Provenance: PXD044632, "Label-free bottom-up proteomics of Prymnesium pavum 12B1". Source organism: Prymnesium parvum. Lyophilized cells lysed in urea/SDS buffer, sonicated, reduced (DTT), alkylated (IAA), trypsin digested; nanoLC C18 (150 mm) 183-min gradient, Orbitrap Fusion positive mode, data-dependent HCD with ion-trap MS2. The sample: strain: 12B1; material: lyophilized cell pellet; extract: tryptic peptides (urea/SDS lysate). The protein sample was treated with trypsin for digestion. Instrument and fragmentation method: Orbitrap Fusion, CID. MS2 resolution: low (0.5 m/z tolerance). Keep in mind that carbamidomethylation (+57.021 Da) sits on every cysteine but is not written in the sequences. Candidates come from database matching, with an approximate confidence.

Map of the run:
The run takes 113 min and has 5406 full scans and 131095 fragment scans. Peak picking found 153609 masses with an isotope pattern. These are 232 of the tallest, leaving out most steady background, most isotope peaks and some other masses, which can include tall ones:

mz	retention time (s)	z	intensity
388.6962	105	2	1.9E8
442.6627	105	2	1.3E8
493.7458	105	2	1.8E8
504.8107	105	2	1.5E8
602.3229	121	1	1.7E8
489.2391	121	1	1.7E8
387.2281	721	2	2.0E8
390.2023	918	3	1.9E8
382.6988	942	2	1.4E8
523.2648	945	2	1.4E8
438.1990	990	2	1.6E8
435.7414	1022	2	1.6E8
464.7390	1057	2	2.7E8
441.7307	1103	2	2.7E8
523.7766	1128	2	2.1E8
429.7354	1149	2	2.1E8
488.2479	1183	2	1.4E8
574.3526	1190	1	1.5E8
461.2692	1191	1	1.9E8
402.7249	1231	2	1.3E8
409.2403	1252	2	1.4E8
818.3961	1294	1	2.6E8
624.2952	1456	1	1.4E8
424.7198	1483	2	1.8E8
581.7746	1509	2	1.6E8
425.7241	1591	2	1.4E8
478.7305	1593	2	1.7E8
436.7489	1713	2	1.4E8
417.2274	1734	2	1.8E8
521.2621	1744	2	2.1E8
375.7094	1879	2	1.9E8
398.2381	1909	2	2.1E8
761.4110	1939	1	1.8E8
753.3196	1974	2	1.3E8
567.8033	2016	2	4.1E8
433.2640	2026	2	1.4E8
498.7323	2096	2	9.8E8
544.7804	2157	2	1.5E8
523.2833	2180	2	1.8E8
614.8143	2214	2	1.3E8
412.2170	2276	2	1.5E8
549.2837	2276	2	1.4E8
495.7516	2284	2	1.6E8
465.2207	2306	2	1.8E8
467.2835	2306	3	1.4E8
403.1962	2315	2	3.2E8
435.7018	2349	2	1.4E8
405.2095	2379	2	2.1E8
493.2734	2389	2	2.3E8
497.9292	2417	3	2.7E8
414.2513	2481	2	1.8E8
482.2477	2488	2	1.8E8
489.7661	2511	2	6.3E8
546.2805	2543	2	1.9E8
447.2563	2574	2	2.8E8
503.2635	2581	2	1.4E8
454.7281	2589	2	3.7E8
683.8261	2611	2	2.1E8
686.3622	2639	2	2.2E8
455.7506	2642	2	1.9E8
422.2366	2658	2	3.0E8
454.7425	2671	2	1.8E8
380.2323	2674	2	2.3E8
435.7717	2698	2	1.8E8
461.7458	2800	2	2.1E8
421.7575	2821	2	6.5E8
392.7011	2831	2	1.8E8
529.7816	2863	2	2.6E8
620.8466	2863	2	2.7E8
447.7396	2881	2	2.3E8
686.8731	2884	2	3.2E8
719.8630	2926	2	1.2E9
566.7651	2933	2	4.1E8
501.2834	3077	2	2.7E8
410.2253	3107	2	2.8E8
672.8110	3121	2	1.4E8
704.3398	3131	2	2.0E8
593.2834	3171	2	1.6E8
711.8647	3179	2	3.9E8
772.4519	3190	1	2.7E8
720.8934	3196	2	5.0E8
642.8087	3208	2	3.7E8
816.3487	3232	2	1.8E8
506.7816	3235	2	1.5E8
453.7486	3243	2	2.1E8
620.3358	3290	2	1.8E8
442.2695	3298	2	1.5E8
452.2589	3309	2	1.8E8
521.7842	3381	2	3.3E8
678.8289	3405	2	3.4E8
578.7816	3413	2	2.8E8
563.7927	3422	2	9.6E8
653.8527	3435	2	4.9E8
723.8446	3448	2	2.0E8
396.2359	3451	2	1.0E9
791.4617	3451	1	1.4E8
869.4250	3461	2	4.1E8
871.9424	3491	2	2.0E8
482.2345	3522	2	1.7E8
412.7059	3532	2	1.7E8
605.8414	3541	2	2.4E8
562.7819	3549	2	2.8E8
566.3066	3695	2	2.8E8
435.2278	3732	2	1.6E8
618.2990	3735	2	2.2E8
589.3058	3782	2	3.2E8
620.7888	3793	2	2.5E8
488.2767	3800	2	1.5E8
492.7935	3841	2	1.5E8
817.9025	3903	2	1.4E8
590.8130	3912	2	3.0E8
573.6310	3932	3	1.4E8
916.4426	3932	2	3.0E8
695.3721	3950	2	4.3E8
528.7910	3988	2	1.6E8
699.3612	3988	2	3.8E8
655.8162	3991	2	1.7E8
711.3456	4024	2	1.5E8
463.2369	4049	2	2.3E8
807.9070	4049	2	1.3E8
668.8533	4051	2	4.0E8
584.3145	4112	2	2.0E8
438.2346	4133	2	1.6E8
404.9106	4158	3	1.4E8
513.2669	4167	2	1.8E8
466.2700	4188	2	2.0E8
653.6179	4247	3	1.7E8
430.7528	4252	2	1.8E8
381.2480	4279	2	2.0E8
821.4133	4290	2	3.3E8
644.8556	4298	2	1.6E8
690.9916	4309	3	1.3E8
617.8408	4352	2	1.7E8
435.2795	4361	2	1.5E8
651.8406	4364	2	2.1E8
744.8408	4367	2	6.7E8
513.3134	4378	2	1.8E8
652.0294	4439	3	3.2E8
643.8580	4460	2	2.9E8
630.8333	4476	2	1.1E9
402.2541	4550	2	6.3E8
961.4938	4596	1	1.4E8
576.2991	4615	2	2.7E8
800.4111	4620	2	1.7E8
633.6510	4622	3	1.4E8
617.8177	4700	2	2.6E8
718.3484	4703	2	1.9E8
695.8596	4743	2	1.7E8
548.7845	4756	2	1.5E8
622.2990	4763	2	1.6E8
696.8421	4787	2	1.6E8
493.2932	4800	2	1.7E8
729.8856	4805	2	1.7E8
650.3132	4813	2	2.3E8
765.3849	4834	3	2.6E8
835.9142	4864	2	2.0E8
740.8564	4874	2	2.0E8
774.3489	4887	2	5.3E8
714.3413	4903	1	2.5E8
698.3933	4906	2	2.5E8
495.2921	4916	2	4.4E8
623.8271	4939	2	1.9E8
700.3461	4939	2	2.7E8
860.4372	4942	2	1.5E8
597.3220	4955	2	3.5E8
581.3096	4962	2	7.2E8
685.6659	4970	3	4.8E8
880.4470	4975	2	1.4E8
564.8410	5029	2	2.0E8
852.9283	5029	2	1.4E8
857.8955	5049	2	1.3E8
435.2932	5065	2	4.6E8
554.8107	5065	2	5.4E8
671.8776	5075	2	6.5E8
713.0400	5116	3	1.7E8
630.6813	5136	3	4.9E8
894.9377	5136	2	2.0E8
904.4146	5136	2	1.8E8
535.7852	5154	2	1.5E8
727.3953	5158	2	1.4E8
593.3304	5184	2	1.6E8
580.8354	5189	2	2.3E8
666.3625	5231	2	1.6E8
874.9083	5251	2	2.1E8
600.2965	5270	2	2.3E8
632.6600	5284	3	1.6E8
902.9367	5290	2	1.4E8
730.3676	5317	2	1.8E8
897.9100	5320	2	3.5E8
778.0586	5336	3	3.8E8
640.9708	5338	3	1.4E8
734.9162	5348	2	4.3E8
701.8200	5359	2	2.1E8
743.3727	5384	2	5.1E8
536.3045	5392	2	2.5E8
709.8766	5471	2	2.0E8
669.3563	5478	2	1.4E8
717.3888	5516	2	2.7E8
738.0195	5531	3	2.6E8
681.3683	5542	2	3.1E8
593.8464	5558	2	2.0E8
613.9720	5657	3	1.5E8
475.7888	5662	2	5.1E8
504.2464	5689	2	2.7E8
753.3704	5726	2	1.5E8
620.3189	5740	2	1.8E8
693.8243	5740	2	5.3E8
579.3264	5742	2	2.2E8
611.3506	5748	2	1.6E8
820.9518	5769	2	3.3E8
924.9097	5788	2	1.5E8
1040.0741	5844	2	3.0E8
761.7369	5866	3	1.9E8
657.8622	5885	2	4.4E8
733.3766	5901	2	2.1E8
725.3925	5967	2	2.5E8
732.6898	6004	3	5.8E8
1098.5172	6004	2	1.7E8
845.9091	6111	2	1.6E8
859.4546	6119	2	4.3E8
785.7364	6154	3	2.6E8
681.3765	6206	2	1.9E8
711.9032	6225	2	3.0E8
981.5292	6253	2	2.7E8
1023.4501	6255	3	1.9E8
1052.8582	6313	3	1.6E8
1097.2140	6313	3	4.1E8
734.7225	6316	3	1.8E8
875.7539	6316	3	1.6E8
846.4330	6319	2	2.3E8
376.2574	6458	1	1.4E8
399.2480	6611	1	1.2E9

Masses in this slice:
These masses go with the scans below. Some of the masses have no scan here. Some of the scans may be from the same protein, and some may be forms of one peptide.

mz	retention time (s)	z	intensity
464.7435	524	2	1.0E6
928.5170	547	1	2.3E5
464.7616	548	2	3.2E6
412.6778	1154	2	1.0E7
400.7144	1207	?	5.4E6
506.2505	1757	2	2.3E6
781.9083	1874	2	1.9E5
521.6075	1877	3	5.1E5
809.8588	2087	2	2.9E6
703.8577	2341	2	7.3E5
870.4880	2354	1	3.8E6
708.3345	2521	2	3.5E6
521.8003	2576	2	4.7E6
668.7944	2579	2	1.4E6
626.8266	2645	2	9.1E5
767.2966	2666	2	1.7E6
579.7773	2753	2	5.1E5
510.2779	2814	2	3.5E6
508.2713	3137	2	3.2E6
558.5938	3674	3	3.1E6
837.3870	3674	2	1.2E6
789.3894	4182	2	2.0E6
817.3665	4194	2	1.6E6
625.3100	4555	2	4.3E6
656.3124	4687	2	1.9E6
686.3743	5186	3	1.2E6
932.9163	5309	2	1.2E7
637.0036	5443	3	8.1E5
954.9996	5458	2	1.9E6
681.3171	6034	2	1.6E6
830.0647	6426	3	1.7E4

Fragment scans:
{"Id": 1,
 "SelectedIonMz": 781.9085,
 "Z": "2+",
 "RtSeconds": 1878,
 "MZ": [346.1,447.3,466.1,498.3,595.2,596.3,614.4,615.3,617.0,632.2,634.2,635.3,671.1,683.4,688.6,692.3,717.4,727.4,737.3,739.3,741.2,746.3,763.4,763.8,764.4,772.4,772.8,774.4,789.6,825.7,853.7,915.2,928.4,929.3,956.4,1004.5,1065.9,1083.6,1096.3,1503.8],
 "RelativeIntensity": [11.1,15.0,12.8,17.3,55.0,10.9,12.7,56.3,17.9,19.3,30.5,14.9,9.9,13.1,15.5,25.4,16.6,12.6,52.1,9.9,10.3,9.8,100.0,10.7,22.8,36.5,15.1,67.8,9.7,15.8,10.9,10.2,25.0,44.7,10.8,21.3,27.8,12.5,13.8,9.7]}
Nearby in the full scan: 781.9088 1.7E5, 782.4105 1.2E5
Best candidate: RVSSESKPPPPPVDA [highly likely, 90%]
Matched peaks: y5 at 498.3, y6 at 595.2, y6 isotope at 596.3, y7 at 692.3, b14^2+ at 737.3, precursor-H2O^2+ at 772.8, b7 at 774.4, y8 at 789.6, y10 at 1004.5

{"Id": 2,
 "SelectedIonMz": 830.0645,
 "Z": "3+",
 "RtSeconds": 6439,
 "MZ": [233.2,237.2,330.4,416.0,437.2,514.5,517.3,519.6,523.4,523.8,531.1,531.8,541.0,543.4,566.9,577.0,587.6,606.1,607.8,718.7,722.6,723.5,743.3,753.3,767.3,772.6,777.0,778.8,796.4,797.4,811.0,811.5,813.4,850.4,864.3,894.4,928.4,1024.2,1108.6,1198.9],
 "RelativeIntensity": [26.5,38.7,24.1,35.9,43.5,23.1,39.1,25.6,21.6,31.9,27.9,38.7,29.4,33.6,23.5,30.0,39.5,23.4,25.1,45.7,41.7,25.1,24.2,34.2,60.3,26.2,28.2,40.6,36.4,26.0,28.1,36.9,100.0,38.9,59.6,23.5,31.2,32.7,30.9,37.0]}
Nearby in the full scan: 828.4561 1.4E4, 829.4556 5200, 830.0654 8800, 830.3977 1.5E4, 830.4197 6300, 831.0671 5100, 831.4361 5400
Best candidate: unidentified

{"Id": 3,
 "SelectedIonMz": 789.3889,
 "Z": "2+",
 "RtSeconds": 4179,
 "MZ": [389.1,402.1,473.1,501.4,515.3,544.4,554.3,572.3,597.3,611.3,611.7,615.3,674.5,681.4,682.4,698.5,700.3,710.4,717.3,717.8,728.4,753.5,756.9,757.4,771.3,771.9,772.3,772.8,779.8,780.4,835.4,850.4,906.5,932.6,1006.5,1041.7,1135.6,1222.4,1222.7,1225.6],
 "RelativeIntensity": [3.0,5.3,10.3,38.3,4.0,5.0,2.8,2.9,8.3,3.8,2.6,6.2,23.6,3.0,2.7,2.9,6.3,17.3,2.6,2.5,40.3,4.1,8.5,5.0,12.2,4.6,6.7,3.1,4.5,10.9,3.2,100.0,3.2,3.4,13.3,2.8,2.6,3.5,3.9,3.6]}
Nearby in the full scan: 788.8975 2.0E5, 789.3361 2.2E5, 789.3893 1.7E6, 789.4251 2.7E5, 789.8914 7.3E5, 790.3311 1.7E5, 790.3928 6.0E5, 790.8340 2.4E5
Best candidate: ELISEGVPGQYTER [highly likely, 90%]
Matched peaks: a5 at 544.4, b5-H2O at 554.3, b5 at 572.3, b6-H2O at 611.3, a7 at 700.3, b7-H2O at 710.4, b7 at 728.4, y6 at 753.5, precursor-H2O^2+ at 780.4, y7 at 850.4, y8-NH3 at 932.6, y9 at 1006.5, y10 at 1135.6, y11 at 1222.7

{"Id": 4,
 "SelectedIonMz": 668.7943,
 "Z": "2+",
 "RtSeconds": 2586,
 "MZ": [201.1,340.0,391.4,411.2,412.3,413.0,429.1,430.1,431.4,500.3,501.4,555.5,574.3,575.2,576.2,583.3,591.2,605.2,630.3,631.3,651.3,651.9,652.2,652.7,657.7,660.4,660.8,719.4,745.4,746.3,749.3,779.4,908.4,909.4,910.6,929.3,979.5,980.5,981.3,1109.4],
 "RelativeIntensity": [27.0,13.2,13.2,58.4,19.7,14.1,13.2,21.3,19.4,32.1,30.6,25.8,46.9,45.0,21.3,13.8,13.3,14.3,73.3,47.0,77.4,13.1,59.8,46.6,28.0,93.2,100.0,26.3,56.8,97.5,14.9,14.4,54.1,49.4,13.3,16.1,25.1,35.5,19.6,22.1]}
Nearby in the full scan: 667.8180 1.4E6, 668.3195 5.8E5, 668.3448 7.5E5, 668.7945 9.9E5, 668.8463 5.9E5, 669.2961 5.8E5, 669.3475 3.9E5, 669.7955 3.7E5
Best candidate: EVEAYDPAADEK [highly likely, 90%]
Matched peaks: a2 at 201.1, b3-H2O at 340.0, y3 at 391.4, b4-H2O at 411.2, b4-H2O isotope at 412.3, b4 at 429.1, b5-H2O at 574.3, y6 at 630.3, y7 at 745.4, y8 at 908.4, y9 at 979.5

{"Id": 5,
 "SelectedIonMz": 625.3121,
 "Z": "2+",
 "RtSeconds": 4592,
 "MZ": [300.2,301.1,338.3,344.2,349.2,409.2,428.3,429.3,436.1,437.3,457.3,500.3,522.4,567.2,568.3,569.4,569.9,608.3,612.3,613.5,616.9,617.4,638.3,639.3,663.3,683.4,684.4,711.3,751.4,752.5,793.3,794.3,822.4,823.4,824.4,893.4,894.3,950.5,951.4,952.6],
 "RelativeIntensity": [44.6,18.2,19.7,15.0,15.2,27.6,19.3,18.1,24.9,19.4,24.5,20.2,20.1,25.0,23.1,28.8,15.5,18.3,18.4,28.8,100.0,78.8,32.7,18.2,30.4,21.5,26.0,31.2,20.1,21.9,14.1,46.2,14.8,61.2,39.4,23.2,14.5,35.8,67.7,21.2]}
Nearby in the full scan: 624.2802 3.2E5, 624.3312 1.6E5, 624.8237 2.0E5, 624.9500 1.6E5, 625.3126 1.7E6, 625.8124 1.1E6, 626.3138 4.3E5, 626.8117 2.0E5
Best candidate: IWQALAMSDSK [almost certain, 99%]
Matched peaks: b2 at 300.2, y3 at 349.2, b3 at 428.3, y4 at 436.1, y5 at 567.2, b5 at 612.3, y6 at 638.3, y6 isotope at 639.3, b6 at 683.4, y7 at 751.4, y8 at 822.4, y9 at 950.5

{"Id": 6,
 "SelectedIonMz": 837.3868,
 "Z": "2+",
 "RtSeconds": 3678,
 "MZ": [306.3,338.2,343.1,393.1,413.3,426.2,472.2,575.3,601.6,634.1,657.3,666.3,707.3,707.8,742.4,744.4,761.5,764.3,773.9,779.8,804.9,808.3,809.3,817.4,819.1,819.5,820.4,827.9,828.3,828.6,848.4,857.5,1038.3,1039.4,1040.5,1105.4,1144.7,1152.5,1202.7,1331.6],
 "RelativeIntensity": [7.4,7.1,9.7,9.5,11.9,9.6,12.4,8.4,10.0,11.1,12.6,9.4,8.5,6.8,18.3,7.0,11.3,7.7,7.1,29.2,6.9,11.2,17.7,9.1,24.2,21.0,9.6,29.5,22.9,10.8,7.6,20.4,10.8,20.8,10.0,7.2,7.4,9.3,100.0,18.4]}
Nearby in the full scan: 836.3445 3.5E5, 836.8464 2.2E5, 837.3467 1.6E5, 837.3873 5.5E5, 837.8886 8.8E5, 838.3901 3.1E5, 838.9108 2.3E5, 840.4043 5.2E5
Best candidate: DAGVEPTFDTEVTHR [almost certain, 99%]
Matched peaks: b4 at 343.1, y3 at 413.3, b5 at 472.2, y11^2+ at 666.3, y6 at 742.4, y13^2+ at 744.4, b8 at 817.4, precursor-H2O^2+ at 828.3, y7 at 857.5, y9 at 1105.4, b11-H2O at 1144.7, y10 at 1202.7, y11 at 1331.6

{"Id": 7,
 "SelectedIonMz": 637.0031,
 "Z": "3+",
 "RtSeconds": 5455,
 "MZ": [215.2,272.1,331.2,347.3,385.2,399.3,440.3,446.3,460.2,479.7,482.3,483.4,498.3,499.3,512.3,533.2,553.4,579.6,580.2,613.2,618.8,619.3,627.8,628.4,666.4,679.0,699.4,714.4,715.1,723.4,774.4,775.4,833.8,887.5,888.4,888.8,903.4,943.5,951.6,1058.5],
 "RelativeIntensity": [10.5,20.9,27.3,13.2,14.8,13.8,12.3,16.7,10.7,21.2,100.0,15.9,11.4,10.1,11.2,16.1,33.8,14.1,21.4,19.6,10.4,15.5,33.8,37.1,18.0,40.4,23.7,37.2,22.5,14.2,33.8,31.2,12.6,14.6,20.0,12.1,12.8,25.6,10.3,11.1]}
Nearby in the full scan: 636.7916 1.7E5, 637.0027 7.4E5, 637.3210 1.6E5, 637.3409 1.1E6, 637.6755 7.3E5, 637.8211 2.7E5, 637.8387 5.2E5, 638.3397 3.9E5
Best candidate: TVAPPESYDPSVLAPIPR [highly likely, 90%]
Matched peaks: y2 or b3 at 272.1, y3 at 385.2, y4 at 482.3, y4 isotope at 483.4, y10^2+ at 533.2, y5 at 553.4, y6 at 666.4, b13^2+ at 679.0, b14^2+ at 714.4

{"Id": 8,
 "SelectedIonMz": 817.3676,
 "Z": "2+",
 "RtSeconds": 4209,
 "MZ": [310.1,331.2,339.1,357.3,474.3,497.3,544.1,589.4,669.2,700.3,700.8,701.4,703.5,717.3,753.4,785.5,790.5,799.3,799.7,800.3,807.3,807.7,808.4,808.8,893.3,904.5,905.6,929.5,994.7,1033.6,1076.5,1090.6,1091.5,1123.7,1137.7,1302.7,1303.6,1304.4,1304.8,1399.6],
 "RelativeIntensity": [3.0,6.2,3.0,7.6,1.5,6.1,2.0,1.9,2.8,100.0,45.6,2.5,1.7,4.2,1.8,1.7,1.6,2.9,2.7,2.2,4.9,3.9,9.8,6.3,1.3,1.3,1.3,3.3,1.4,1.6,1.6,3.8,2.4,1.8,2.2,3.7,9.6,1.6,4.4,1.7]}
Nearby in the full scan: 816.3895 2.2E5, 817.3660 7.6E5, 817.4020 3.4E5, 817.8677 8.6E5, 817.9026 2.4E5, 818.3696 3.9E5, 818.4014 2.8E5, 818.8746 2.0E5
Best candidate: FSPPDGEDAEEITAR [more likely than not, 75%]
Matched peaks: y5 at 589.4, y13^2+ at 700.3, precursor-H2O^2+ at 808.4, y10 at 1090.6, y10 isotope at 1091.5, y12 at 1302.7

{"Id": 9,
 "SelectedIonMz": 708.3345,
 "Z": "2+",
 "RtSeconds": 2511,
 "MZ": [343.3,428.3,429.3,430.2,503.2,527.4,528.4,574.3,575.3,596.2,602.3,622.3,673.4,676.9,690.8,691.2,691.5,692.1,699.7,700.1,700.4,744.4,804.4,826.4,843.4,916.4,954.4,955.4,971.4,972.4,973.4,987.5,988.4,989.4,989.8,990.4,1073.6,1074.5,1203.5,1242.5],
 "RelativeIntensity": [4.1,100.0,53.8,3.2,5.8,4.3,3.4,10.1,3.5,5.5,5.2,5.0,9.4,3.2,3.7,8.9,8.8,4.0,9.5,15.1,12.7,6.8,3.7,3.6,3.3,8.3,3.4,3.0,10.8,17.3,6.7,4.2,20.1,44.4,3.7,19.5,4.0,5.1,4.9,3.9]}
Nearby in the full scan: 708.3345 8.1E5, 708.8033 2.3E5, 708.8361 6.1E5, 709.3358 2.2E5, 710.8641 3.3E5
Best candidate: NVESACNNVPGVR [highly likely, 90%]
Matched peaks: b3 at 343.3, y4 at 428.3, y5 at 527.4, b9-NH3 at 971.4, b9 at 988.4, y10 at 1073.6

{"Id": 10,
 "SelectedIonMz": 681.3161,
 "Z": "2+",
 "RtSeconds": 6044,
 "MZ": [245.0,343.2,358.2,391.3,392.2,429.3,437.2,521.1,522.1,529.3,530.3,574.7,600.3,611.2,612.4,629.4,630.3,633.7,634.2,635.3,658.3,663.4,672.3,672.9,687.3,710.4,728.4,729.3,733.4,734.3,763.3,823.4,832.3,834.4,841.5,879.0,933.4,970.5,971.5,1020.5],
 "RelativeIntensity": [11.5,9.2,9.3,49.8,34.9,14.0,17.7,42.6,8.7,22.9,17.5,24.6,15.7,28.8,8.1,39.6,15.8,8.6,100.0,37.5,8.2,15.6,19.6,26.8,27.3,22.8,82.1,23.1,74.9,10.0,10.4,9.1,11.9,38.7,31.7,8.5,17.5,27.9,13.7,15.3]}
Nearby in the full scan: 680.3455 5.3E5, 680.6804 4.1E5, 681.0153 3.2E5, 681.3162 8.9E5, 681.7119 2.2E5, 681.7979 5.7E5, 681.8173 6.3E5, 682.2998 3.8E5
Best candidate: DELATVVLEDEE [almost certain, 99%]
Matched peaks: b2 at 245.0, b3 at 358.2, y3 at 392.2, b4 at 429.3, y4 at 521.1, y4 isotope at 522.1, b5 at 530.3, b6 at 629.4, b6 isotope at 630.3, y5 at 634.2, y5 isotope at 635.3, precursor-H2O^2+ at 672.3, b7-H2O at 710.4, b7 at 728.4, b7 isotope at 729.3, y6 at 733.4, y6 isotope at 734.3, y7 at 832.3, b8 at 841.5, y8 at 933.4, b9 at 970.5, b9 isotope at 971.5

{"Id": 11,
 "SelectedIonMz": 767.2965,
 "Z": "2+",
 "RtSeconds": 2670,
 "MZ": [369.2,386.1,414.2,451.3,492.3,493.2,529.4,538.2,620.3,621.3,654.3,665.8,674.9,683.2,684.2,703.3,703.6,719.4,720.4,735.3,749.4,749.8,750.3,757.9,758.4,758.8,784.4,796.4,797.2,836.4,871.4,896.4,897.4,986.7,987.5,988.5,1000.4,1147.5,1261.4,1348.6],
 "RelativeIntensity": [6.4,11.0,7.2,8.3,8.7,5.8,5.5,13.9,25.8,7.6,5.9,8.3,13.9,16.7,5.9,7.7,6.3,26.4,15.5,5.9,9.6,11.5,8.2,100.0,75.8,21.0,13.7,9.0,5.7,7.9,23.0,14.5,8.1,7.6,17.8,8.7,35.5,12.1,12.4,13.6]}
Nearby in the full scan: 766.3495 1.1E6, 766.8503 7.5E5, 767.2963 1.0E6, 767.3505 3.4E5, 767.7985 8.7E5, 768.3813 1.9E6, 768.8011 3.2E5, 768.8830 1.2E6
Best candidate: GQSNFESDMSSCGK [almost certain, 99%]
Matched peaks: b4-H2O at 369.2, y4 at 451.3, y5 at 538.2, y12^2+ at 674.9, precursor-H2O^2+ at 757.9, y7 at 784.4, y8 at 871.4, y9 at 1000.4, y10 at 1147.5, y11 at 1261.4, y12 at 1348.6

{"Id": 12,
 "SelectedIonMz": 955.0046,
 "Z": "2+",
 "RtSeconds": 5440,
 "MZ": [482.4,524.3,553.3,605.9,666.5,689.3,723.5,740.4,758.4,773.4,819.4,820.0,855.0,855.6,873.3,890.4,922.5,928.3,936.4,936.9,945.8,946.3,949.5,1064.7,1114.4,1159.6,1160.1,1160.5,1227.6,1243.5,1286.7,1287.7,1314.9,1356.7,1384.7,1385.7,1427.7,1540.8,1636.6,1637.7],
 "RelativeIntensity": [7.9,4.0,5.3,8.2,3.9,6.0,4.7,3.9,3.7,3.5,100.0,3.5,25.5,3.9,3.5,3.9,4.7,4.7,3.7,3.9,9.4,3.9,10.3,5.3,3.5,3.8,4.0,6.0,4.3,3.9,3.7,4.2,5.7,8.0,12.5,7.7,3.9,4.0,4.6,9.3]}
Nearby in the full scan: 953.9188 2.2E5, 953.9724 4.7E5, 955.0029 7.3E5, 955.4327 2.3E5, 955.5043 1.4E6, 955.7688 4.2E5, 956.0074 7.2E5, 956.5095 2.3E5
Same neutral mass as scan 7, at another charge and at about the same time. The peaks in common include that scan's y4, y5 and y6.
Best candidate: TVAPPESYDPSVLAPIPR [almost certain, 99%]
Matched peaks: y4 at 482.4, y5 at 553.3, y6 at 666.5, y15^2+ at 819.4, y16^2+ at 855.0, precursor-H2O^2+ at 945.8, y9 at 949.5, y10 at 1064.7, y11 at 1227.6, b12 at 1243.5, b13 at 1356.7, b14 at 1427.7, y14 at 1540.8, y15 or b16 at 1637.7

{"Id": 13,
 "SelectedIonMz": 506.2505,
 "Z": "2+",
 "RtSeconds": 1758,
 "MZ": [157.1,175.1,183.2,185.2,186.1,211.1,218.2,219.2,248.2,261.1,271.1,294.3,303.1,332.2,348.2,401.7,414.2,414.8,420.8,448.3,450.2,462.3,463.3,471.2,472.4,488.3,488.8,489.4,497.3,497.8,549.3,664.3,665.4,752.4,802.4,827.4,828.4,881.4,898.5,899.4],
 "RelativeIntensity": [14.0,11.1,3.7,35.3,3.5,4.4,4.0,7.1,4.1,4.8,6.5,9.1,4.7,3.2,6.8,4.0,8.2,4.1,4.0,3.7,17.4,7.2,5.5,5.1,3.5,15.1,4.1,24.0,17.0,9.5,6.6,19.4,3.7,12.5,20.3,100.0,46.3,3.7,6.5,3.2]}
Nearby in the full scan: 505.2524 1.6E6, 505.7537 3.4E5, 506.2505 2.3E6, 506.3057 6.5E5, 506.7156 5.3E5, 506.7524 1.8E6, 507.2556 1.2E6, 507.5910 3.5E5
Best candidate: LAYDTTEAK [almost certain, 99%]
Matched peaks: a2 at 157.1, b2 at 185.2, y2 at 218.2, b3 at 348.2, y7^2+ at 414.2, y4 at 448.3, b4 at 463.3, precursor-H2O^2+ at 497.3, y5 at 549.3, y6 at 664.3, b6 at 665.4, y7 at 827.4, y7 isotope at 828.4, y8-NH3 at 881.4, y8 at 898.5, y8 isotope at 899.4

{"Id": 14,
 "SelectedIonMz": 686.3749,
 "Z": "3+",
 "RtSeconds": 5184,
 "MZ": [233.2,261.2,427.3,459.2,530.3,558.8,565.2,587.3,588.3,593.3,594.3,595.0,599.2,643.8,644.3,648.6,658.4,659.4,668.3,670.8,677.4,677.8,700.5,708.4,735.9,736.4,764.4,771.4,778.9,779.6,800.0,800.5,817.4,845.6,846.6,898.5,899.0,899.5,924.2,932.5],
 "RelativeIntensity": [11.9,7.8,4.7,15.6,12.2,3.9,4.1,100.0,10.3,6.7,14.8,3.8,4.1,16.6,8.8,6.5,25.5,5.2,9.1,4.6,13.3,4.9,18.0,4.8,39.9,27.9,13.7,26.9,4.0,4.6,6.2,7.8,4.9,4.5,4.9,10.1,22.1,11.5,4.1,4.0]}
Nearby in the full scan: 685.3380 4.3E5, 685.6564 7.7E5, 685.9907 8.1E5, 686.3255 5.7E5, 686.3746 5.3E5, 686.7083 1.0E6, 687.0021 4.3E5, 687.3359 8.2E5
Best candidate: GFCTVKPIVNAVIAGAPASGK [highly likely, 90%]
Matched peaks: y5 at 459.2, y6 at 530.3, b10^2+ at 558.8, b5 at 565.2, y7 at 587.3, y7 isotope at 588.3, b11^2+ at 594.3, b12^2+ at 643.8, y8 at 658.4, y8 isotope at 659.4, b13^2+ at 700.5, b14^2+ at 735.9, b15^2+ at 764.4, y9 at 771.4, b16^2+ at 800.0

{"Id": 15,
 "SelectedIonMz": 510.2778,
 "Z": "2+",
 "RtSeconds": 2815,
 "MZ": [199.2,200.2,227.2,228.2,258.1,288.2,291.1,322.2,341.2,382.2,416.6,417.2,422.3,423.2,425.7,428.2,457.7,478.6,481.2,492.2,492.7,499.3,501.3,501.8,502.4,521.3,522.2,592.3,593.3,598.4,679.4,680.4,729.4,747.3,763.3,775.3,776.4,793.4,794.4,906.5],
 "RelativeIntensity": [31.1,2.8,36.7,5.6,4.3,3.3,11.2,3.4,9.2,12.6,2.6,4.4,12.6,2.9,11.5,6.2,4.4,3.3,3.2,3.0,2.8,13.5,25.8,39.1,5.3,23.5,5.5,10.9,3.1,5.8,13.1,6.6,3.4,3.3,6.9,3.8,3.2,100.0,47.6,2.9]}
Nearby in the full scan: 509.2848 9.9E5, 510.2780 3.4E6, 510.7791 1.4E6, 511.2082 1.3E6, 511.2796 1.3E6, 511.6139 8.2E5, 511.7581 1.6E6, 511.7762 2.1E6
Best candidate: LLNSAVMSGK [almost certain, 99%]
Matched peaks: a2 at 199.2, b2 at 227.2, y3 at 291.1, b3 at 341.2, y4 at 422.3, y4 isotope at 423.2, b4 at 428.2, b5-H2O at 481.2, b5 at 499.3, precursor-H2O^2+ at 501.8, y5 at 521.3, y5 isotope at 522.2, y6 at 592.3, y6 isotope at 593.3, b6 at 598.4, y7 at 679.4, y7 isotope at 680.4, b7 at 729.4, y8-H2O at 775.3, y8 at 793.4, y8 isotope at 794.4, y9 at 906.5

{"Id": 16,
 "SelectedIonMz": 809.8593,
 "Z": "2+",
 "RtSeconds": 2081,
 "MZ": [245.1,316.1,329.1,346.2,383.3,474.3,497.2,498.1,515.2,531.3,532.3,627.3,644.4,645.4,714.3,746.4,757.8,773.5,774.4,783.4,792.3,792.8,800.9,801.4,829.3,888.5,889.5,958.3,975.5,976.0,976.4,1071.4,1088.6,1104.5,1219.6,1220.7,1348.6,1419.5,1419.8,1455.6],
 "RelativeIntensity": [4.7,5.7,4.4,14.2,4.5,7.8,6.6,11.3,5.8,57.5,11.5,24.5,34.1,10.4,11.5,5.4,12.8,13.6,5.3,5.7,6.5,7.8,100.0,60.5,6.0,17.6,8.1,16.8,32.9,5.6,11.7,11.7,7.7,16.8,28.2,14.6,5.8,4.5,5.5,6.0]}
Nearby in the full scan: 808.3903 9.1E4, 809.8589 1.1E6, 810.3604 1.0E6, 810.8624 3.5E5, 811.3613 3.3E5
Best candidate: QAAEDESDELGQQAK [almost certain, 99%]
Matched peaks: y3-NH3 at 329.1, y3 at 346.2, b4-NH3 at 383.3, y4 at 474.3, b5-H2O at 497.2, b5-NH3 at 498.1, b5 at 515.2, y5 at 531.3, y5 isotope at 532.3, b6-NH3 at 627.3, y6 at 644.4, y6 isotope at 645.4, b7-NH3 at 714.3, y7 at 773.5, y7 isotope at 774.4, precursor-H2O^2+ at 800.9, b8-NH3 at 829.3, y8 at 888.5, y8 isotope at 889.5, b9-NH3 at 958.3, y9 at 975.5, b10-NH3 at 1071.4, b10 at 1088.6, y10 at 1104.5, y11 at 1219.6, y11 isotope at 1220.7, y12 at 1348.6, y13 at 1419.8, b14-NH3 at 1455.6

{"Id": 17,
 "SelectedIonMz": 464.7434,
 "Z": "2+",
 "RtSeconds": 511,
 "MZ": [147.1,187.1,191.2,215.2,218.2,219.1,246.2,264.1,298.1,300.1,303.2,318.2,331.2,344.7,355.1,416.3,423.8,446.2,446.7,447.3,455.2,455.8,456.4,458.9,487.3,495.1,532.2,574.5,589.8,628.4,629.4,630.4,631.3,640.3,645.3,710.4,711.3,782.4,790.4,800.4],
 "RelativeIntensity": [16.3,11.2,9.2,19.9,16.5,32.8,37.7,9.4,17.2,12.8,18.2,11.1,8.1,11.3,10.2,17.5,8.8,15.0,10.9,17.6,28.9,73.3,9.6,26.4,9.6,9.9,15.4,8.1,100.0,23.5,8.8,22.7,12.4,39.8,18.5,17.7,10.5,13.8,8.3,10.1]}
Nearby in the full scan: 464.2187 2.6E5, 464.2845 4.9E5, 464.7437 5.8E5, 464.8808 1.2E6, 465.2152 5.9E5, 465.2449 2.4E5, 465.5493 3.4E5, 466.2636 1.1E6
Best candidate: GEAPAERAK [less likely, 35%]; else PWEGQLAK [less likely, 20%]
Matched peaks (top candidate): y1 at 147.1, b2 at 187.1, y2 at 218.2, b4 at 355.1, precursor-H2O^2+ at 455.8, y5 at 574.5, b8 at 782.4

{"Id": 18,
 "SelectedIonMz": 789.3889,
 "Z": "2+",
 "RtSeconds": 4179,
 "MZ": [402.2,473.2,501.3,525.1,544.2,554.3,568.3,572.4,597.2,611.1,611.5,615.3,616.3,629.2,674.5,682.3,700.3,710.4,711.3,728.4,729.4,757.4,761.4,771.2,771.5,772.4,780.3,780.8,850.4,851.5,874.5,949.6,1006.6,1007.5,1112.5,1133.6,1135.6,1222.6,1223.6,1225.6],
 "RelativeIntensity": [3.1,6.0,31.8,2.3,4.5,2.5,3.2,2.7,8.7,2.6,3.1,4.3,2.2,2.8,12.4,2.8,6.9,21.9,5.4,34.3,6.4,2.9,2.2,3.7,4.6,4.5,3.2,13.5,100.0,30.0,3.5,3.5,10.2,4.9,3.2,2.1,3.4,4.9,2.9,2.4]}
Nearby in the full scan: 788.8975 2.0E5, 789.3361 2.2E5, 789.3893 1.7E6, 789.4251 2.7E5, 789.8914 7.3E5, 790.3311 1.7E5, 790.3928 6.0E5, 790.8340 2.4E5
Same precursor as scan 3 and at about the same time. Shared peaks include scan 3's b5, b7, y7, y9, y10 and y11.
Best candidate: ELISEGVPGQYTER [highly likely, 90%]
Matched peaks: b5-H2O at 554.3, b5 at 572.4, b6 at 629.2, b7-H2O at 710.4, b7-H2O isotope at 711.3, b7 at 728.4, b7 isotope at 729.4, y7 at 850.4, y7 isotope at 851.5, y8 at 949.6, y9 at 1006.6, y9 isotope at 1007.5, y10 at 1135.6, y11 at 1222.6, y11 isotope at 1223.6

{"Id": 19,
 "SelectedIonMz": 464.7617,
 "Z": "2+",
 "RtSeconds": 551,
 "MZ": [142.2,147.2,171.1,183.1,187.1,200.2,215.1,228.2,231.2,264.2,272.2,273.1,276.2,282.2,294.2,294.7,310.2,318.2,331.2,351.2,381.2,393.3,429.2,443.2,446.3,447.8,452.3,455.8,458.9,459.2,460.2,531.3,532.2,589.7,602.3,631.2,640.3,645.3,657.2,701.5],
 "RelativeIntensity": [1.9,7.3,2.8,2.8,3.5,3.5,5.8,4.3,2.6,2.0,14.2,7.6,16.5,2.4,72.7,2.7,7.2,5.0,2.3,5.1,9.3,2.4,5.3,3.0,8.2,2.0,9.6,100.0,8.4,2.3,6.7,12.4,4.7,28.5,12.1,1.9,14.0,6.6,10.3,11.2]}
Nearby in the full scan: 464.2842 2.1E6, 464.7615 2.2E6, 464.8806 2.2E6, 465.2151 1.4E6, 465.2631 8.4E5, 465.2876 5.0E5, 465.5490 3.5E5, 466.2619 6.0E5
Best candidate: QVVAANQAK [almost certain, 99%]
Matched peaks: y1 at 147.2, b2 at 228.2, b3-NH3 at 310.2, b4-NH3 at 381.2, y4-NH3 at 443.2, b5-NH3 at 452.3, precursor-H2O^2+ at 455.8, y4 at 460.2, y5 at 531.3, y5 isotope at 532.2, y6 at 602.3, y7 at 701.5

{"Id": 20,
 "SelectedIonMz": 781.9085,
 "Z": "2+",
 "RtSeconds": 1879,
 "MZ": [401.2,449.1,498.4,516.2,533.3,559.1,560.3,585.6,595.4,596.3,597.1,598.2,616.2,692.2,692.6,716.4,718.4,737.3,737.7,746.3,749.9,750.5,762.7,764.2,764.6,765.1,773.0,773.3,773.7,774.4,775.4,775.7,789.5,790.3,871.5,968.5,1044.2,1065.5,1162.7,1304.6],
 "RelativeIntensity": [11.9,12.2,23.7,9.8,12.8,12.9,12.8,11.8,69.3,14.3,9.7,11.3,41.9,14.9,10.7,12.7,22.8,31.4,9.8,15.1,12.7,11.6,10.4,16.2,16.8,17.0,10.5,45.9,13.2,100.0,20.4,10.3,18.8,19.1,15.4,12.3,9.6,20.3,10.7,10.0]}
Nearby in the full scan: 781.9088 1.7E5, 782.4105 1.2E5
The same precursor as scan 1 and at about the same time. Shared peaks include that scan's b7, b14^2+, y5, y6, y7 and y8.
Best candidate: RVSSESKPPPPPVDA [almost certain, 99%]
Matched peaks: y4 at 401.2, y5 at 498.4, y6 at 595.4, y6 isotope at 596.3, y7 at 692.2, b14^2+ at 737.3, precursor-H2O^2+ at 773.3, b7 at 774.4, b7 isotope at 775.4, y8 at 789.5, b8 at 871.5, b9 at 968.5, b10 at 1065.5, b11 at 1162.7

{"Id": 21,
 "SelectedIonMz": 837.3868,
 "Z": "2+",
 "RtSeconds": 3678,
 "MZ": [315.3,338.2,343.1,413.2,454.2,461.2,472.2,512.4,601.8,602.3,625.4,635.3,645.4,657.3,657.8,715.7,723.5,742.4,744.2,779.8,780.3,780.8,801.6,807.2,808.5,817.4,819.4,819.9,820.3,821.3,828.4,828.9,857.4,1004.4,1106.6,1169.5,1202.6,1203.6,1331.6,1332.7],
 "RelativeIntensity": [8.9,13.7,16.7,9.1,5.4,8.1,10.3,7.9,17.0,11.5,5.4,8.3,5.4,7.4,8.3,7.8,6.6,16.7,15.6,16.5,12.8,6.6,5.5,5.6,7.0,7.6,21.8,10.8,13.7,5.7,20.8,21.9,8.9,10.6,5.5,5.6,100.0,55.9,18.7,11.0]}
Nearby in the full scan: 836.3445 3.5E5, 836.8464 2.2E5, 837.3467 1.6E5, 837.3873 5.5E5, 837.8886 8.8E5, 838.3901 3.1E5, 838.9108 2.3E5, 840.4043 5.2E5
Same precursor as scan 6 and at about the same time. The peaks in common include scan 6's b5, b8, y3, y6, y7, y10, y11 and y13^2+.
Best candidate: DAGVEPTFDTEVTHR [almost certain, 99%]
Matched peaks: a4 at 315.3, b4 at 343.1, y3 at 413.2, b5-H2O at 454.2, b5 at 472.2, y4 at 512.4, y10^2+ at 601.8, y11-H2O^2+ at 657.3, y6 at 742.4, y13^2+ at 744.2, y14^2+ at 779.8, b8 at 817.4, precursor-H2O^2+ at 828.4, y7 at 857.4, y8 at 1004.4, y10 at 1202.6, y10 isotope at 1203.6, y11 at 1331.6, y11 isotope at 1332.7

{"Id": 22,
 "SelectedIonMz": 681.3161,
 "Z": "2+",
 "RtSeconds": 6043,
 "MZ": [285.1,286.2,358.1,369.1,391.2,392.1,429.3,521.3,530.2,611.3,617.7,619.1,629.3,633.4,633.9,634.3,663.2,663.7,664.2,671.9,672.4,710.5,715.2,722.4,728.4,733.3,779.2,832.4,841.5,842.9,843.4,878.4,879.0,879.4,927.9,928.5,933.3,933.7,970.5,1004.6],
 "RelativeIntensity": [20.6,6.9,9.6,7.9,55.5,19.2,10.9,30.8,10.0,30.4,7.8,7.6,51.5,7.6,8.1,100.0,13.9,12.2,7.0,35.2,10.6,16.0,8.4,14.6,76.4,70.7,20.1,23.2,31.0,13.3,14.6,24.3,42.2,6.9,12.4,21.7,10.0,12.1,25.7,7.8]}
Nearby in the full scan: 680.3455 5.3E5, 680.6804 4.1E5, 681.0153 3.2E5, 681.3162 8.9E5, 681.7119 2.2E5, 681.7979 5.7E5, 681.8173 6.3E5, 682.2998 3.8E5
Same precursor as scan 10 and at about the same time. Recurring here: scan 10's b7, b8, b9, y4, y5, y6, y7 and y8.
Best candidate: DELATVVLEDEE [almost certain, 99%]
Matched peaks: b3 at 358.1, b4 at 429.3, y4 at 521.3, b5 at 530.2, b6-H2O at 611.3, b6 at 629.3, y5 at 634.3, precursor-H2O^2+ at 671.9, b7-H2O at 710.5, y6-H2O at 715.2, b7 at 728.4, y6 at 733.3, y7 at 832.4, b8 at 841.5, y8 at 933.3, b9 at 970.5, y9 at 1004.6

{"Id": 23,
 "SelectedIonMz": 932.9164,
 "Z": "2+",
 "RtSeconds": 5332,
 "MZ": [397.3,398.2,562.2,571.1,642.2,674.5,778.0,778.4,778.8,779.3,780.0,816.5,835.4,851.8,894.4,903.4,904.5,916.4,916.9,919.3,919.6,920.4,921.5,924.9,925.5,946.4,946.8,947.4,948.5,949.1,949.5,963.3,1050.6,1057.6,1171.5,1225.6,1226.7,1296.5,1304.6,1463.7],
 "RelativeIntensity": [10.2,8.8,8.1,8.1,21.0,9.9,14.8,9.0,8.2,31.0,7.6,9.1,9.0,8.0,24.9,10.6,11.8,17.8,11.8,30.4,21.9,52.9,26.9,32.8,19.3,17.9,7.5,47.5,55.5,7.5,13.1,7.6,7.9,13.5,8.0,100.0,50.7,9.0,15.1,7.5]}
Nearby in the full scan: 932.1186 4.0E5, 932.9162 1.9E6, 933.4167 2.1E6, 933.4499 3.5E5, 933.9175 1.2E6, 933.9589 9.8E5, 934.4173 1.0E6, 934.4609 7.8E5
Best candidate: not identified

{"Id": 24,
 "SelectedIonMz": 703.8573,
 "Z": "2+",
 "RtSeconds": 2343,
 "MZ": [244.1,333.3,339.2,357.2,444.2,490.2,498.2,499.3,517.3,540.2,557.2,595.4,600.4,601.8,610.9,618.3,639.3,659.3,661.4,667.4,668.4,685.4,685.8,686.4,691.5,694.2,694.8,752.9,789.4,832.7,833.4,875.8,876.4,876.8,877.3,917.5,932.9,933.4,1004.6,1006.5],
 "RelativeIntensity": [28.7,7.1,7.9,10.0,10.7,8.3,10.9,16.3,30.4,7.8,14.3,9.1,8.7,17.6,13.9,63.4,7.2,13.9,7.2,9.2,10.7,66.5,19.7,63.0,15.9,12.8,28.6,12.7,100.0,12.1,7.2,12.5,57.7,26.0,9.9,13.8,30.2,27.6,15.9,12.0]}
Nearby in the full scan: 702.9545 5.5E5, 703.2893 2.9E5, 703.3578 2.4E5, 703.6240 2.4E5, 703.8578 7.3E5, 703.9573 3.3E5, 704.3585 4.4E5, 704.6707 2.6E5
Compared with scan 1, the neutral mass is about 156.10 Da lighter. Recurring here: scan 1's y5, y6, y8 and y10. Moved by the same mass, divided by the ion's charge: scan 1's b7 to 618.3 (b6 here), b14^2+ to 659.3 (b13^2+ here).
Best candidate: VSSESKPPPPPVDA [almost certain, 99%]
Matched peaks: b5 at 490.2, y5 at 498.2, y6 at 595.4, b6-H2O at 600.4, b12^2+ or y12-H2O^2+ at 601.8, y12^2+ at 610.9, b6 at 618.3, b13^2+ at 659.3, precursor-H2O^2+ at 694.8, y8 at 789.4, y9 at 917.5, y10 at 1004.6, b10 at 1006.5

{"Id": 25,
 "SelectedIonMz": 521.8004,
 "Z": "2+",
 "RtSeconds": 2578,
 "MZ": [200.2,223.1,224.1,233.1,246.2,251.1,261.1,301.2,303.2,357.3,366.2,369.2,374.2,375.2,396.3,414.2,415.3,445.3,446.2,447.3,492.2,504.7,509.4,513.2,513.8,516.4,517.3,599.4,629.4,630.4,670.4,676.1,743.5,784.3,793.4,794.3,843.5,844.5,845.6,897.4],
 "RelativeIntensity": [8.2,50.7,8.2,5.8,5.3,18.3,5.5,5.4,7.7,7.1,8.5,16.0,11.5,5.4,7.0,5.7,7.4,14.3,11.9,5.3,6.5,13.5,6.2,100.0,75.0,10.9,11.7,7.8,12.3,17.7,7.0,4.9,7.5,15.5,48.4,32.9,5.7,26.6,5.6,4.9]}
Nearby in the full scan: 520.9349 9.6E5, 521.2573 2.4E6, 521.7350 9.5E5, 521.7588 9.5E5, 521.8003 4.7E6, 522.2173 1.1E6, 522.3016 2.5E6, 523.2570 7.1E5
Best candidate: AQTILAAAQR [almost certain, 99%]
Matched peaks: b2 at 200.2, b3 at 301.2, y2 at 303.2, y3-NH3 at 357.3, y3 at 374.2, b4-H2O at 396.3, b4 at 414.2, y4 at 445.3, b5-H2O at 509.4, precursor-H2O^2+ at 513.2, y5 at 516.4, y6 at 629.4, y8 at 843.5

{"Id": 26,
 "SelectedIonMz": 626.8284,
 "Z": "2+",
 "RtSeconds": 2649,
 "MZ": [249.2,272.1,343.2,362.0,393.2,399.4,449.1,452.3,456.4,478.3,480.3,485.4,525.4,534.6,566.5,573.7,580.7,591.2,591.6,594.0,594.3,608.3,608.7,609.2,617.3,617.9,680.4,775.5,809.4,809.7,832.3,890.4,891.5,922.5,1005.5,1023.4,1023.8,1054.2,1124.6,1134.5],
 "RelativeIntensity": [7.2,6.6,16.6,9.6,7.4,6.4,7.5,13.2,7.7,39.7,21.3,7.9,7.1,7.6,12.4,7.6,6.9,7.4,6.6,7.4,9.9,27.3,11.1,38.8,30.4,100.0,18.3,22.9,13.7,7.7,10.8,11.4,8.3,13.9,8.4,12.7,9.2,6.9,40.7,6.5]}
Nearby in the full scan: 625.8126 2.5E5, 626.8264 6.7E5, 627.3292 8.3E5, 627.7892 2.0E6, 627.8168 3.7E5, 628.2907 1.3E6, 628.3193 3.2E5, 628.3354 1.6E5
Best candidate: RMREAGYTIR [about even, 40%]
Matched peaks: y5-H2O at 591.2, y5 at 609.2, precursor-H2O^2+ at 617.9, y6 at 680.4, y7 at 809.4

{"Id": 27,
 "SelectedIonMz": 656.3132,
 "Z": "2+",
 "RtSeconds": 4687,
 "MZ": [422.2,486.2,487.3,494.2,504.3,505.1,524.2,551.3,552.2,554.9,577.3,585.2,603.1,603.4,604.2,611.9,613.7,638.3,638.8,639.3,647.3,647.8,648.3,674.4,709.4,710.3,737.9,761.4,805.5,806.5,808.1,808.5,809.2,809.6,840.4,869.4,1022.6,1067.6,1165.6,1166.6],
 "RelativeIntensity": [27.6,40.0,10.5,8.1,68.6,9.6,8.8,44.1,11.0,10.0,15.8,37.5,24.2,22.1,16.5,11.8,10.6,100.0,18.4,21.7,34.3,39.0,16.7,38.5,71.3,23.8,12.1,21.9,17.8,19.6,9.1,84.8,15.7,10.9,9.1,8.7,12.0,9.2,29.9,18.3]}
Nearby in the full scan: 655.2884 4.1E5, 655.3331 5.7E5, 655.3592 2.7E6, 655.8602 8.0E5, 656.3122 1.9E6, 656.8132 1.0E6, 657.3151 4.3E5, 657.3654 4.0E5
Best candidate: GTMDVVASEFQK [almost certain, 99%]
Matched peaks: y3 at 422.2, b5-H2O at 486.2, b5-H2O isotope at 487.3, b5 at 504.3, b5 isotope at 505.1, y4 at 551.3, y4 isotope at 552.2, y10^2+ at 577.3, b6-H2O at 585.2, b6 at 603.4, y5 at 638.3, precursor-H2O^2+ at 647.8, b7 at 674.4, y6 at 709.4, y6 isotope at 710.3, b8 at 761.4, y7 at 808.5, y9 at 1022.6, b11 at 1165.6, b11 isotope at 1166.6

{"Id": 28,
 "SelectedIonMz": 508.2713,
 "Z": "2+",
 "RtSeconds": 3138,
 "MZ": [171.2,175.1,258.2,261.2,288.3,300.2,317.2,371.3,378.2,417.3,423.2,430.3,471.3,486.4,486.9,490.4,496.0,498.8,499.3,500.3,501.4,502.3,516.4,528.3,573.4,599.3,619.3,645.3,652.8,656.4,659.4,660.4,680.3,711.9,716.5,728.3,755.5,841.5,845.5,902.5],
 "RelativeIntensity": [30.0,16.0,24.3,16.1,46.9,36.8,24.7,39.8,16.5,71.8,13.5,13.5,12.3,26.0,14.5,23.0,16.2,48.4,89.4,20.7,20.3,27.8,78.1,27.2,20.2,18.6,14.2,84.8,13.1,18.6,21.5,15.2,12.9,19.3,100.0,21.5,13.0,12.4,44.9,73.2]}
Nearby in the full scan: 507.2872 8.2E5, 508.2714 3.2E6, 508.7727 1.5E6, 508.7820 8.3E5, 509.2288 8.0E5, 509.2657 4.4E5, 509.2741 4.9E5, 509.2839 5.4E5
Best candidate: IGEAEVELR [almost certain, 99%]
Matched peaks: b2 at 171.2, y1 at 175.1, y2 at 288.3, b3 at 300.2, b4 at 371.3, y3 at 417.3, y7^2+ at 423.2, precursor-H2O^2+ at 499.3, y4 at 516.4, b6 at 599.3, y5 at 645.3, y6 at 716.5, b7 at 728.3, b8 at 841.5, y7 at 845.5, y8 at 902.5

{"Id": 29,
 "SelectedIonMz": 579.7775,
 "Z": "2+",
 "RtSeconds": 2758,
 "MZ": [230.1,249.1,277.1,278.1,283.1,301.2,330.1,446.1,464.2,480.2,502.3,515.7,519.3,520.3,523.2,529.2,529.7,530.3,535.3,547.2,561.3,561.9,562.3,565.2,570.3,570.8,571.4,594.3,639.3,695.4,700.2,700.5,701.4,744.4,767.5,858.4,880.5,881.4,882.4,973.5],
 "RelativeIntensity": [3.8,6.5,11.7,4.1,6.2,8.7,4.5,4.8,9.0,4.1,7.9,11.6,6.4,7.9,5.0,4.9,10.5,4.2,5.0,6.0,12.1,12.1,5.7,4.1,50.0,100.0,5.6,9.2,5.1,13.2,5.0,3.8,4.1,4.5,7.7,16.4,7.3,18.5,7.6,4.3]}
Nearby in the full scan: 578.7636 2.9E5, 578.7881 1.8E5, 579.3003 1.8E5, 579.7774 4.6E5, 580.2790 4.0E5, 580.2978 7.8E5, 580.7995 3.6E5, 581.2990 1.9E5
Best candidate: GATAYTNSFAR [almost certain, 99%]
Matched peaks: b3 at 230.1, b4-H2O at 283.1, b4 at 301.2, b5 at 464.2, y4 at 480.2, y9^2+ at 515.7, b6-H2O at 547.2, b6 at 565.2, precursor-H2O^2+ at 570.8, y5 at 594.3, y6 at 695.4, y7 at 858.4

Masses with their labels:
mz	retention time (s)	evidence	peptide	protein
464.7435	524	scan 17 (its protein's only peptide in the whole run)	GEAPAERAK (only a guess)	Pre-mRNA-splicing factor 38 (A0AB34JXR6), if the peptide is right (rests on one peptide)
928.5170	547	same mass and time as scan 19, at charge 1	QVVAANQAK	Glutamyl-tRNA reductase (A0AB34IS26)
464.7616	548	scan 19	QVVAANQAK	Glutamyl-tRNA reductase (A0AB34IS26)
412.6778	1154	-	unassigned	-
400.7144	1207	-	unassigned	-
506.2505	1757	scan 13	LAYDTTEAK	RRM domain-containing protein (A0AB34JN50)
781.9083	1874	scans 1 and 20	RVSSESKPPPPPVDA	RRM domain-containing protein (A0AB34JN50)
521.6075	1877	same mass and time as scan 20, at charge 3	RVSSESKPPPPPVDA	RRM domain-containing protein (A0AB34JN50)
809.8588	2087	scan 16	QAAEDESDELGQQAK	Adenylate kinase (A0AB34KAV7)
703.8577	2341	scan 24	VSSESKPPPPPVDA	RRM domain-containing protein (A0AB34JN50)
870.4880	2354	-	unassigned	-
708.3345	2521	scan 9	NVESACNNVPGVR	Glutamyl-tRNA reductase (A0AB34IS26)
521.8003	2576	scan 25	AQTILAAAQR	Adenylate kinase (A0AB34KAV7)
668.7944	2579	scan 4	EVEAYDPAADEK	RRM domain-containing protein (A0AB34JN50)
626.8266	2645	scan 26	RMREAGYTIR (only a guess)	-
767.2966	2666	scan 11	GQSNFESDMSSCGK	Uncharacterized protein (A0AB34JIZ5)
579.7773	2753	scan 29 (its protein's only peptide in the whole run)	GATAYTNSFAR	Methyltransferase domain-containing protein (A0AB34J3Q7) (rests on one peptide)
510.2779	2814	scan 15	LLNSAVMSGK	Glutamyl-tRNA reductase (A0AB34IS26)
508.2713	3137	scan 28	IGEAEVELR	t-SNARE coiled-coil homology domain-containing protein (A0AB34IN70)
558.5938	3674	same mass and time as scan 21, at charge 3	DAGVEPTFDTEVTHR	Adenylate kinase (A0AB34KAV7)
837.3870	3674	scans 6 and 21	DAGVEPTFDTEVTHR	Adenylate kinase (A0AB34KAV7)
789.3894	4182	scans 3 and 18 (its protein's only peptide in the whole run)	ELISEGVPGQYTER	EF-hand domain-containing protein (A0AB34JHW1) (rests on one peptide)
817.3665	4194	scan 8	FSPPDGEDAEEITAR (uncertain)	Adenylate kinase (A0AB34KAV7), if the peptide is right
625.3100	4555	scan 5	IWQALAMSDSK	Adenylate kinase (A0AB34KAV7)
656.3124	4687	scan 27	GTMDVVASEFQK	Uncharacterized protein (A0AB34JIZ5)
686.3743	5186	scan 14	GFCTVKPIVNAVIAGAPASGK	Adenylate kinase (A0AB34KAV7)
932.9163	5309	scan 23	unassigned	-
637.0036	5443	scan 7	TVAPPESYDPSVLAPIPR	NADPH-dependent 7-cyano-7-deazaguanine reductase N-terminal domain-containing protein (A0AB34J910)
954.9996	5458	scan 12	TVAPPESYDPSVLAPIPR	NADPH-dependent 7-cyano-7-deazaguanine reductase N-terminal domain-containing protein (A0AB34J910)
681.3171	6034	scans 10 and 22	DELATVVLEDEE	Ribosomal subunit interface protein (A0AB34J4M6)
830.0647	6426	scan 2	unassigned	-

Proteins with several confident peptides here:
- Scans 1, 4, 13, 20 and 24: 4 peptides of RRM domain-containing protein (AB1Y20_017957, A0AB34JN50). These scans cover residues 105-116, 130-138 and 376-390 of its 390 residues.
- Scans 5, 6, 14, 16, 21 and 25: 5 peptides of Adenylate kinase (AB1Y20_001251, A0AB34KAV7). These scans cover residues 6-15, 30-40, 158-172, 370-390 and 414-428 of its 586 residues. Scan 8 may belong here too.
- Scans 9, 15 and 19: 3 peptides of Glutamyl-tRNA reductase (AB1Y20_010483, A0AB34IS26). These scans cover residues 248-257, 404-416 and 425-433 of its 541 residues.
- Scans 11 and 27: 2 peptides of Uncharacterized protein (AB1Y20_021183, A0AB34JIZ5). These scans cover residues 33-46 and 187-198 of its 264 residues.